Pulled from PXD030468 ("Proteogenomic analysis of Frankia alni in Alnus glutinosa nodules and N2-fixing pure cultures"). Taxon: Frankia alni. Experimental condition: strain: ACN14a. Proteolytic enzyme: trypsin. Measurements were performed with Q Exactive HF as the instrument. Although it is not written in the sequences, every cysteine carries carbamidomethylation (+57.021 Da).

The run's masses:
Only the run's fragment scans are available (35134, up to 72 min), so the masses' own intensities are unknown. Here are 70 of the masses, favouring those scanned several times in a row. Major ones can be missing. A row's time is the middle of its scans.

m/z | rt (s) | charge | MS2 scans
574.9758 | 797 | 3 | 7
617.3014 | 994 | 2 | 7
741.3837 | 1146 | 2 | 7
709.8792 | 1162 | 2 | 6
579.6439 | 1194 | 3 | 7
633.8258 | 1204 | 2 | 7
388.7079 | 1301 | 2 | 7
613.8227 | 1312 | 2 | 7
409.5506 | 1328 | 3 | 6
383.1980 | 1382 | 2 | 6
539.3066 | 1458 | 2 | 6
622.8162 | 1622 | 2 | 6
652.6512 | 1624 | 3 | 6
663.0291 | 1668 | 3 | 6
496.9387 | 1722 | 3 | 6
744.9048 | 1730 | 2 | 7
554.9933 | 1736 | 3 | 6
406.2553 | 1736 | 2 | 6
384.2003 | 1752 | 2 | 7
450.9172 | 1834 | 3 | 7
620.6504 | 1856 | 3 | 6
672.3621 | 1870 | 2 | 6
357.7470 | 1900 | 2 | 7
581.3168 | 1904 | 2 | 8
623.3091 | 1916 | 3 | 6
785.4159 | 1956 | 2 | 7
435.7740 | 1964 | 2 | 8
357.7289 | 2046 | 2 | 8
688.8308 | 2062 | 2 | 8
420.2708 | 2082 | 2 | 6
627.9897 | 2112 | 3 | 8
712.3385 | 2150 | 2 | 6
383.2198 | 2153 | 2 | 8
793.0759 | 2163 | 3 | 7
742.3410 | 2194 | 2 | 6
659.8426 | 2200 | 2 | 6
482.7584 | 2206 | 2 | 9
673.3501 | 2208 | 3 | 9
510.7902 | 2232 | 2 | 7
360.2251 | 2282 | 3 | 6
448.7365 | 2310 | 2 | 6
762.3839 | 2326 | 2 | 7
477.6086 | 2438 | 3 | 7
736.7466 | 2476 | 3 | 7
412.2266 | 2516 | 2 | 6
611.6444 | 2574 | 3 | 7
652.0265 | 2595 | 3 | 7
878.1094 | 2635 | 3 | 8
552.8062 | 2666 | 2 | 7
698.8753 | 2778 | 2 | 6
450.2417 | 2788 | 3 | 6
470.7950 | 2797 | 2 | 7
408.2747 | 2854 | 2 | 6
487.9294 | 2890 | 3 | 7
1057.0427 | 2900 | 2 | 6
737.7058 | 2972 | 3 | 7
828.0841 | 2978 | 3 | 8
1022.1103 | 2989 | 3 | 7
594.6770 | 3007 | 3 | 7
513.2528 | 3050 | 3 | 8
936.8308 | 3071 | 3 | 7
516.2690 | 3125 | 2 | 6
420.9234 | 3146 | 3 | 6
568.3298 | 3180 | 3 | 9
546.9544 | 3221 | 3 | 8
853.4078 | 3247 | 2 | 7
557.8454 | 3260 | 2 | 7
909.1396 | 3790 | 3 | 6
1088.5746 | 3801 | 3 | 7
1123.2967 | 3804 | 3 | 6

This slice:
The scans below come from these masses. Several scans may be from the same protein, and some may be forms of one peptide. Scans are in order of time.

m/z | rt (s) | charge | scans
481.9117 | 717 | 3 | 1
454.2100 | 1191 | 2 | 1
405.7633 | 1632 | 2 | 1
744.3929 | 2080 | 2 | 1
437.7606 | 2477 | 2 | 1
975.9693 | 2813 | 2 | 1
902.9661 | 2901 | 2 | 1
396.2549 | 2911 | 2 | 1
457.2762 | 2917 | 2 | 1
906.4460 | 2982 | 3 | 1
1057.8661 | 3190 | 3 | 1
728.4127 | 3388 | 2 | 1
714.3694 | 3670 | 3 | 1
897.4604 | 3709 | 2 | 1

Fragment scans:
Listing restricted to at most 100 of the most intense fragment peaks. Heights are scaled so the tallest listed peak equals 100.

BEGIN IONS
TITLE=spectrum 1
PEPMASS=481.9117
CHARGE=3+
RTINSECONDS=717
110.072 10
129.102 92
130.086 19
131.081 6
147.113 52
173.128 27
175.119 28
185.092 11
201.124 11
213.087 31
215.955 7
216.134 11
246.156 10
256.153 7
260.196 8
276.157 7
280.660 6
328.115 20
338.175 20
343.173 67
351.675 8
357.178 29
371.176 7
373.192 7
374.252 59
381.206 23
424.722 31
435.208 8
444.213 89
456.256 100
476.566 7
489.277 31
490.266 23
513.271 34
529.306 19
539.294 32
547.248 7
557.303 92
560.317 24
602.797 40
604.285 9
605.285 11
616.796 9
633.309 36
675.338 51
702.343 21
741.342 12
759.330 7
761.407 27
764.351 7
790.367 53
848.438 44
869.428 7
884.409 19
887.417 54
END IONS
Peptide candidates: {"RADLTPDDADARK": "very high, 99%"}
Protein: 2,3,4,5-tetrahydropyridine-2-carboxylate N-succinyltransferase (dapD, Q0RCS7)
Annotation:
129.102  y1-H2O+
130.086  y1-NH3+
147.113  y1+
185.092  PD-CO internal
213.087  PD internal
280.660  y5++
328.115  PDD internal
338.175  y6++
343.173  b3+
374.252  y3+
435.208  y8-H2O++
444.213  y8++
456.256  b4+
489.277  y4+
529.306  a5+
539.294  b5-H2O+
557.303  b5+
560.317  y5+
675.338  y6+
790.367  y7+
884.409  b8+
887.417  y8+

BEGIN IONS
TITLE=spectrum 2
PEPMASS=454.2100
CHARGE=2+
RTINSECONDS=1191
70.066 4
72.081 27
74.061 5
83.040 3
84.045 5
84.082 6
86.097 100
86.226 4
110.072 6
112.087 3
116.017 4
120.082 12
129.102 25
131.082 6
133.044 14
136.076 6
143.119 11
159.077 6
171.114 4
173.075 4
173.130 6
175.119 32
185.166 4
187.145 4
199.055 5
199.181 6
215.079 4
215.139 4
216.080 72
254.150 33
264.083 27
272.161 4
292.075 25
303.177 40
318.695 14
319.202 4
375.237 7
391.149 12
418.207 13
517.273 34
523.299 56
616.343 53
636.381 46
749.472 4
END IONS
Peptide candidates: {"CMVVDGAR": "very high, 99%"}
Protein: 2,3,4,5-tetrahydropyridine-2-carboxylate N-succinyltransferase (dapD, Q0RCS7)
Annotation:
72.081  Imm-V
112.087  Imm-R-NH3
133.044  a1+
175.119  y1+
264.083  a2+
292.075  b2+
303.177  y3+
391.149  b3+
418.207  y4+
517.273  y5+
616.343  y6+

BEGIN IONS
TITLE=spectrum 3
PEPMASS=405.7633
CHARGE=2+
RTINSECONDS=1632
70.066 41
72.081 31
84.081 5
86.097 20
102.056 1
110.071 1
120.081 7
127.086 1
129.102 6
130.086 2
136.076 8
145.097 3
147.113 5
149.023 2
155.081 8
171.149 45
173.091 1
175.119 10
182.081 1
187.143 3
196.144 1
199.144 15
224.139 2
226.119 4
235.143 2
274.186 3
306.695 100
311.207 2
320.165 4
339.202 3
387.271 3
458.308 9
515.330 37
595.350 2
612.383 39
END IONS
Peptide candidates: {"VVPGAIVR": "very high, 99%"}
Protein: 2,3,4,5-tetrahydropyridine-2-carboxylate N-succinyltransferase (dapD, Q0RCS7)
Annotation:
70.066  Imm-P
72.081  Imm-V
86.097  Imm-L/I
127.086  PG-CO internal
155.081  PG internal
171.149  a2+
175.119  y1+
199.144  b2+
226.119  PGA internal
274.186  y2+
306.695  y6++
339.202  PGAI internal
387.271  y3+
458.308  y4+
515.330  y5+
595.350  y6-NH3+
612.383  y6+

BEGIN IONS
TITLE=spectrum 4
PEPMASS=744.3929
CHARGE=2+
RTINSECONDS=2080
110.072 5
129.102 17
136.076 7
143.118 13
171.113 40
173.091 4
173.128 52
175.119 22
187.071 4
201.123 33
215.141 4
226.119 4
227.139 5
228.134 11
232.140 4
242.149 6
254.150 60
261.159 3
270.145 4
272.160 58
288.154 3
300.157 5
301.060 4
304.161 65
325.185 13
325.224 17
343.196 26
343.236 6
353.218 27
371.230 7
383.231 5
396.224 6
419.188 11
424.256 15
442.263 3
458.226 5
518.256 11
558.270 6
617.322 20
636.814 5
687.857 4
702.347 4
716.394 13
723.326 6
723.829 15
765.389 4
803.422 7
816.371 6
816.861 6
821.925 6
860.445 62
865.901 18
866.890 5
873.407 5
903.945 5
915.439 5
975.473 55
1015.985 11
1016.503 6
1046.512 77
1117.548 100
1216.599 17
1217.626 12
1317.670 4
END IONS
Peptide candidates: {"VATVAADGSVVVDER": "high, 90%"}
Protein: 2,3,4,5-tetrahydropyridine-2-carboxylate N-succinyltransferase (dapD, Q0RCS7)
Annotation:
143.118  a2+
171.113  b2+
173.091  AT internal
173.128  TV-CO internal
175.119  y1+
187.071  AD internal
201.123  TV internal
242.149  VAA internal
254.150  b3-H2O+
272.160  b3+
304.161  y2+
343.196  ATVA internal
343.236  a4+
353.218  b4-H2O+
371.230  b4+
419.188  y3+
424.256  b5-H2O+
442.263  b5+
518.256  y4+
617.322  y5+
716.394  y6+
803.422  y7+
860.445  y8+
975.473  y9+
1046.512  y10+
1117.548  y11+
1317.670  y13+

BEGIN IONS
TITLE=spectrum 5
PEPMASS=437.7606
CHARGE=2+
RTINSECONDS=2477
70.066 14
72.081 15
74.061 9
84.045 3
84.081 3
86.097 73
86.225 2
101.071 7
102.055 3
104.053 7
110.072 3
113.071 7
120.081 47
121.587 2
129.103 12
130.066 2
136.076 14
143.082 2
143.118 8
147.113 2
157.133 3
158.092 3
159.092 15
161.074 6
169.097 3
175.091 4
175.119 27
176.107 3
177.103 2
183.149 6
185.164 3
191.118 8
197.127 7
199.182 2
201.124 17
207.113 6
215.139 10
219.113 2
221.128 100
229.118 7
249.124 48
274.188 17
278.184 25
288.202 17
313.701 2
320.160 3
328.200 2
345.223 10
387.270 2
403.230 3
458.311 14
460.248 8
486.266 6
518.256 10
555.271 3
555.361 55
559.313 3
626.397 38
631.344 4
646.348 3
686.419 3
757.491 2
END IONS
Peptide candidates: {"TFAPIGIR": "very high, 99%"}
Protein: Polyketide cyclase (FRAAL0496, Q0RTD0)
Annotation:
70.066  Imm-P
74.061  a1+
86.097  Imm-L/I
120.081  Imm-F
158.092  y1-NH3+
169.097  AP internal
175.119  y1+
191.118  FA-CO internal
219.113  FA internal
221.128  a2+
249.124  b2+
278.184  y5++
288.202  y2+
313.701  y6++
320.160  b3+
328.200  y3-NH3+
345.223  y3+
458.311  y4+
555.361  y5+
626.397  y6+

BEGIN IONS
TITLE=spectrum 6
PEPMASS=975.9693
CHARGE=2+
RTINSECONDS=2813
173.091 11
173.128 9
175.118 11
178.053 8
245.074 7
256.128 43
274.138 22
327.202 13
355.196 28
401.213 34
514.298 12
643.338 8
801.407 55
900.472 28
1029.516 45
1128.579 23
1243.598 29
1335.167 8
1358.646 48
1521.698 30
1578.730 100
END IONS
Peptide candidates: {"TATVGYDDVEVGTELPER": "very high, 99%"}
Protein: MaoC-like domain-containing protein (FRAAL1061, Q0RRT9)
Annotation:
173.091  b2+
175.118  y1+
256.128  b3-H2O+
274.138  b3+
355.196  b4-H2O+
401.213  y3+
514.298  y4+
643.338  y5+
801.407  y7+
900.472  y8+
1029.516  y9+
1128.579  y10+
1243.598  y11+
1358.646  y12+
1521.698  y13+
1578.730  y14+

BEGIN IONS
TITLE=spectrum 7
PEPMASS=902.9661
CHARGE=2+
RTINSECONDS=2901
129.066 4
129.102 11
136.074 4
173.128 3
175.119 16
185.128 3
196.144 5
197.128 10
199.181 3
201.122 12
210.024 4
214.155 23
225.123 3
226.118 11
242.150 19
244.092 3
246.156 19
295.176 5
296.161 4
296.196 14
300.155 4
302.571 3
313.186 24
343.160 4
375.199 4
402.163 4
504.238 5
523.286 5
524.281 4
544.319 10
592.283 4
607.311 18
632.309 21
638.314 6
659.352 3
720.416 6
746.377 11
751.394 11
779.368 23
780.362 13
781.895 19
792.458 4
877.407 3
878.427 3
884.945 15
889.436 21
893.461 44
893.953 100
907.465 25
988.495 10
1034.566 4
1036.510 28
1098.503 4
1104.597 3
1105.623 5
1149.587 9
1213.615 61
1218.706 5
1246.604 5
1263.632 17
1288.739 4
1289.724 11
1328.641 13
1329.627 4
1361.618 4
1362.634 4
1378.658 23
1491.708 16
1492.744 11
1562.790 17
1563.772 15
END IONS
Peptide candidates: unknown
Seems to contain ions of: LSIYDPQVTEDQIQR/2 at m/z 902.96, with y1+ 175.119, b2+ 201.122, y4+ 544.319, y7+ 889.436, y10+ 1213.615, y11+ 1328.641, y12+ 1491.708

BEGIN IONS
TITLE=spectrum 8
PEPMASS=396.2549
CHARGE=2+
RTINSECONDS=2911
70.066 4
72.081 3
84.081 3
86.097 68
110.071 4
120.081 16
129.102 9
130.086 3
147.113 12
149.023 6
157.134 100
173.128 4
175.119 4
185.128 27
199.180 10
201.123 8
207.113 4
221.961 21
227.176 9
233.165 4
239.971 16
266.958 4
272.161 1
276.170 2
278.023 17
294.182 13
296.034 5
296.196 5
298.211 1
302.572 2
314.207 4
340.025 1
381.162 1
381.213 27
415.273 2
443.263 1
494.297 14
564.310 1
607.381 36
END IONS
Peptide candidates: {"AILLSFK": "moderate, 80%"}
Protein: 2,3,4,5-tetrahydropyridine-2-carboxylate N-succinyltransferase (dapD, Q0RCS7), if the peptide is right
Annotation:
84.081  Imm-K-NH3
86.097  Imm-L/I
120.081  Imm-F
129.102  y1-H2O+
130.086  y1-NH3+
147.113  y1+
157.134  a2+
173.128  LS-CO internal
185.128  b2+
199.180  IL-CO internal
201.123  LS internal
227.176  IL internal
276.170  y2-H2O+
294.182  y2+
296.196  LLS-H2O internal
298.211  b3+
314.207  LLS internal
381.213  y3+
494.297  y4+
607.381  y5+

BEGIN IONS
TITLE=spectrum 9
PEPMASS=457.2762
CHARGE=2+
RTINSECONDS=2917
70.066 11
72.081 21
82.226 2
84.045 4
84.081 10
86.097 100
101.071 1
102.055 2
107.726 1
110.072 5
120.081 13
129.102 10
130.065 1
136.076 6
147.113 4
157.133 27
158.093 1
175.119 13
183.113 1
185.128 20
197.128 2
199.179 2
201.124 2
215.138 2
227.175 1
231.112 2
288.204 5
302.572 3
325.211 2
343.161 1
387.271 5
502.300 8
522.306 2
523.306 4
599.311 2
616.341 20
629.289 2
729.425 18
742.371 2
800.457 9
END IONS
Peptide candidates: {"LALNDVLR": "very high, 99%"}
Protein: 2,3,4,5-tetrahydropyridine-2-carboxylate N-succinyltransferase (dapD, Q0RCS7)
Annotation:
72.081  Imm-V
86.097  Imm-L/I
157.133  a2+
158.093  y1-NH3+
175.119  y1+
185.128  b2+
288.204  y2+
343.161  LND internal
387.271  y3+
502.300  y4+
599.311  y5-NH3+
616.341  y5+
729.425  y6+
800.457  y7+

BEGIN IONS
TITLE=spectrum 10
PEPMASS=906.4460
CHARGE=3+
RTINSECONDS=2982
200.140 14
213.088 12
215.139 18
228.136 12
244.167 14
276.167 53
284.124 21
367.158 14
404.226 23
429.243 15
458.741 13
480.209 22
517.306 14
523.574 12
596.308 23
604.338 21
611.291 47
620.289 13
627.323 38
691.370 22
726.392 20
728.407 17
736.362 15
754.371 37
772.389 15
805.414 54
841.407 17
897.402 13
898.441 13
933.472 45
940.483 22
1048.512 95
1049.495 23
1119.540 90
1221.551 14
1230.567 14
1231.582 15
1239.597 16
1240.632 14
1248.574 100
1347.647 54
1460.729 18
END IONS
Peptide candidates: {"QVDATVSAPDATTLVEADQNSSLQTR": "very high, 99%"}
Protein: Polyketide cyclase (FRAAL0496, Q0RTD0)
Annotation:
200.140  a2+
213.088  PD internal
215.139  TL internal
228.136  b2+
276.167  y2+
284.124  APD internal
404.226  y3+
517.306  y4+
596.308  b6-H2O+
604.338  y5+
691.370  y6+
754.371  b8-H2O+
772.389  b8+
805.414  y7+
933.472  y8+
1048.512  y9+
1119.540  y10+
1230.567  y11-H2O+
1239.597  b13-H2O+
1248.574  y11+
1347.647  y12+
1460.729  y13+

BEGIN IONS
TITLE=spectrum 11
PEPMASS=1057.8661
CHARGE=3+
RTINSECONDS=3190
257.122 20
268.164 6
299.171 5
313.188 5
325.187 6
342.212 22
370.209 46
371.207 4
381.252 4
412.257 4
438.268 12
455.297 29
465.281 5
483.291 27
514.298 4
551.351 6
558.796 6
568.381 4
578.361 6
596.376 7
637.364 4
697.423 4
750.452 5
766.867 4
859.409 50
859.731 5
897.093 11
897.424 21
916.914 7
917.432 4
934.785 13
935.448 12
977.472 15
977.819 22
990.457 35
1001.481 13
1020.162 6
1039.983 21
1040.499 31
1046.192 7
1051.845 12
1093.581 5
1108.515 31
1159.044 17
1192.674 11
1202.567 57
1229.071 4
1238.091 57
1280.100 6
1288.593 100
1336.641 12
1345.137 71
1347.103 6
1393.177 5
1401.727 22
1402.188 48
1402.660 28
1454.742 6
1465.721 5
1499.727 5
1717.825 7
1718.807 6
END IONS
Peptide candidates: {"LGAGAILTASTHVFDANTGEEYPRGEIPER": "very high, 99%"}
Protein: 2,3,4,5-tetrahydropyridine-2-carboxylate N-succinyltransferase (dapD, Q0RCS7)
Annotation:
257.122  GAGA internal
299.171  b4+
313.188  AGAI internal
342.212  a5+
370.209  b5+
455.297  a6+
465.281  b6-H2O+
483.291  b6+
514.298  y4+
558.796  y9++
568.381  a7+
578.361  b7-H2O+
596.376  b7+
697.423  b8+
750.452  b9-H2O+
766.867  y13++
859.409  y15++
916.914  y16++
977.472  y27+++
990.457  y17++
1020.162  y29+++
1039.983  y18++
1051.845  prec-H2O+++
1093.581  b12+
1108.515  y19++
1159.044  y20++
1192.674  b13+
1202.567  y21++
1229.071  y22-H2O++
1238.091  y22++
1280.100  y23-NH3++
1288.593  y23++
1336.641  y24-NH3++
1345.137  y24++
1393.177  y25-NH3++
1454.742  b15+
1465.721  y27++
1717.825  y15+

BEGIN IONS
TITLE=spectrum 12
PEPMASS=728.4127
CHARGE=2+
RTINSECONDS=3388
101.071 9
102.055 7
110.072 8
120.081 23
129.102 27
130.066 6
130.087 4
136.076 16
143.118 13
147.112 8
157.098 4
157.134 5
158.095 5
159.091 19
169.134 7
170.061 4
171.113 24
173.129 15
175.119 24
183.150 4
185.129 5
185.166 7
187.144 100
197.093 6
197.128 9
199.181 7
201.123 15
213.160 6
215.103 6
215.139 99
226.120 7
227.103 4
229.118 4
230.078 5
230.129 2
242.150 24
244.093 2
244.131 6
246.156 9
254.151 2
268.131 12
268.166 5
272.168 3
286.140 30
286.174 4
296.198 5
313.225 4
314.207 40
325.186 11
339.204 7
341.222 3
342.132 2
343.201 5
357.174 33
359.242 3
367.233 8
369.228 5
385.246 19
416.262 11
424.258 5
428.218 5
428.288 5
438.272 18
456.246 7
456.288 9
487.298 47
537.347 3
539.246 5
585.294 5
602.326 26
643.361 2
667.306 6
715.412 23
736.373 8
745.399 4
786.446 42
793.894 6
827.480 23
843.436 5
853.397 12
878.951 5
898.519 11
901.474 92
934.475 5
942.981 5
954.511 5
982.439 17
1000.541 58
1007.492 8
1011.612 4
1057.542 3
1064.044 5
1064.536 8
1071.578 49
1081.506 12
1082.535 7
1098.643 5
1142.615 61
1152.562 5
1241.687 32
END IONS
Peptide candidates: {"TIVAAVDAIDAGIAR": "very high, 99%"}
Protein: 2,3,4,5-tetrahydropyridine-2-carboxylate N-succinyltransferase (dapD, Q0RCS7)
Annotation:
143.118  VA-CO internal
157.134  AI-CO internal
158.095  y1-NH3+
171.113  VA internal
175.119  y1+
185.129  AI internal
185.166  IV-CO internal
187.144  a2+
197.128  b2-H2O+
201.123  ID-CO internal
213.160  IV internal
215.103  VD internal
215.139  b2+
229.118  ID internal
242.150  VAA internal
244.093  DAG internal
246.156  y2+
286.140  AVD internal
296.198  b3-H2O+
314.207  b3+
359.242  y3+
367.233  b4-H2O+
385.246  b4+
416.262  y4+
438.272  b5-H2O+
487.298  y5+
585.294  y6-NH3+
602.326  y6+
715.412  y7+
786.446  y8+
901.474  y9+
1000.541  y10+
1071.578  y11+
1142.615  y12+
1241.687  y13+

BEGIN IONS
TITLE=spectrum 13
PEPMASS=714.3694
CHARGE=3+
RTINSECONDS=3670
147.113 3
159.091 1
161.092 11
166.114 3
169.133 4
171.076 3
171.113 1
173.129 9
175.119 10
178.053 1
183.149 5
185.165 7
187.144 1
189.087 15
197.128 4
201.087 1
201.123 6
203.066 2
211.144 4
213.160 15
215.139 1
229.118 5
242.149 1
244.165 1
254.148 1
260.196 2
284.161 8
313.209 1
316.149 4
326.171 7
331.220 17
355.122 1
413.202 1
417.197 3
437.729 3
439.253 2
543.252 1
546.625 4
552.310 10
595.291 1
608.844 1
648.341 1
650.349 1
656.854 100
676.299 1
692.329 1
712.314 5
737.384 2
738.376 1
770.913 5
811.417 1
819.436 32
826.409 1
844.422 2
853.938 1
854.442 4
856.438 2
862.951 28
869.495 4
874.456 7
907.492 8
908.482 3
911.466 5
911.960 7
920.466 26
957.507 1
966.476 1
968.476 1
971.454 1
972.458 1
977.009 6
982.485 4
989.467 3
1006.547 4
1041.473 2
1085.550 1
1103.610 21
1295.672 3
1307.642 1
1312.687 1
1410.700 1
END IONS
Peptide candidates: {"TSIDSPIDPIIDELWDRR": "very high, 99%"}
Protein: 2,3,4,5-tetrahydropyridine-2-carboxylate N-succinyltransferase (dapD, Q0RCS7)
Annotation:
159.091  Imm-W
161.092  a2+
166.114  y2++
171.076  b2-H2O+
173.129  SI-CO internal
175.119  y1+
183.149  PI-CO internal
189.087  b2+
201.123  SI internal
203.066  DS internal
211.144  PI internal
229.118  ID internal
284.161  b3-H2O+
313.209  y2-H2O+
316.149  SID internal
326.171  PID internal
331.220  y2+
413.202  IDSP internal
417.197  b4+
437.729  y6++
439.253  IDPI internal
648.341  y10-NH3++
656.854  y10++
770.913  y12++
819.436  y13++
853.938  y14-H2O++
854.442  y14-NH3++
856.438  y6-H2O+
862.951  y14++
874.456  y6+
911.466  y15-H2O++
911.960  y15-NH3++
920.466  y15++
972.458  y7-NH3+
977.009  y16++
1295.672  y10-NH3+
1410.700  y11-NH3+

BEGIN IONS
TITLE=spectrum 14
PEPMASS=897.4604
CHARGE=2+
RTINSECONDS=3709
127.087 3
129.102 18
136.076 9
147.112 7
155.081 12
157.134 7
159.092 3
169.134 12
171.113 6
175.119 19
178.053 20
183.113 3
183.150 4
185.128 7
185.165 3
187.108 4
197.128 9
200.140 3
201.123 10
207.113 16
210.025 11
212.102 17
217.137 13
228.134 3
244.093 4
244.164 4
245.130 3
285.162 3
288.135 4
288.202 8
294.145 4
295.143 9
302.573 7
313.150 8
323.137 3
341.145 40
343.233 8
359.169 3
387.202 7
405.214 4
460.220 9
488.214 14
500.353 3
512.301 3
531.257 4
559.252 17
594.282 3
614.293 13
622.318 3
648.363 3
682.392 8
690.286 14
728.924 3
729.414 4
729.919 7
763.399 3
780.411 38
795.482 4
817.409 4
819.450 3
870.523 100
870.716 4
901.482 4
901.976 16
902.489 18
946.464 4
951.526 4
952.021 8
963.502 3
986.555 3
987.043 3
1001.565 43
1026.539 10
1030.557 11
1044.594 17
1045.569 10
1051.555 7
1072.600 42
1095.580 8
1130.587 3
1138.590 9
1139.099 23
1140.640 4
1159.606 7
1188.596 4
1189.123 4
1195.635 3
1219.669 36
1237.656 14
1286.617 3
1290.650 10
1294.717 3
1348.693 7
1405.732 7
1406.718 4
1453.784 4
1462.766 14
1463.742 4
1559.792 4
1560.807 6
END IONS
Peptide candidates: {"SFPGGEFAMPCILVLR": "very high, 99%"}
Protein: 2,3,4,5-tetrahydropyridine-2-carboxylate N-succinyltransferase (dapD, Q0RCS7)
Annotation:
175.119  y1+
207.113  a2+
212.102  PGG internal
244.093  GGE internal
288.202  y2+
341.145  PGGE internal
359.169  FPGG internal
488.214  PGGEF internal
500.353  y4+
559.252  PGGEFA internal
780.411  y14++
870.523  y7+
1001.565  y8+
1072.600  y9+
1219.669  y10+
1348.693  y11+
1405.732  y12+
1462.766  y13+
1559.792  y14+
1560.807  y14+ iso1

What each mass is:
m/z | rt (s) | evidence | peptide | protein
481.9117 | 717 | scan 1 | RADLTPDDADARK | dapD
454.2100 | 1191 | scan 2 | CMVVDGAR | dapD
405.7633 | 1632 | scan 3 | VVPGAIVR | dapD
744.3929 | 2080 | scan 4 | VATVAADGSVVVDER | dapD
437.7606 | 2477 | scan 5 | TFAPIGIR | Polyketide cyclase (Q0RTD0)
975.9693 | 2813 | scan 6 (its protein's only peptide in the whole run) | TATVGYDDVEVGTELPER | MaoC-like domain-containing protein (Q0RRT9) (rests on one peptide)
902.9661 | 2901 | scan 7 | unlabelled | -
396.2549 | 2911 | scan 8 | AILLSFK (uncertain) | dapD, if the peptide is right
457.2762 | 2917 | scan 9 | LALNDVLR | dapD
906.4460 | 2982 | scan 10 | QVDATVSAPDATTLVEADQNSSLQTR | Polyketide cyclase (Q0RTD0)
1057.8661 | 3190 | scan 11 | LGAGAILTASTHVFDANTGEEYPRGEIPER | dapD
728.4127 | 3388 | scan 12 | TIVAAVDAIDAGIAR | dapD
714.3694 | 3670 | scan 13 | TSIDSPIDPIIDELWDRR | dapD
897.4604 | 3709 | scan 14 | SFPGGEFAMPCILVLR | dapD

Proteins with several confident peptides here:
- Scans 1, 2, 3, 4, 9, 11, 12, 13 and 14: 9 peptides of 2,3,4,5-tetrahydropyridine-2-carboxylate N-succinyltransferase (dapD, Q0RCS7). These scans cover residues 6-65, 104-111, 187-194, 201-230, 241-256 and 267-274 of its 280 residues. Scan 8 may belong here too.
- Scans 5 and 10: 2 peptides of Polyketide cyclase (FRAAL0496, Q0RTD0). These scans cover residues 61-86 and 119-126 of its 141 residues.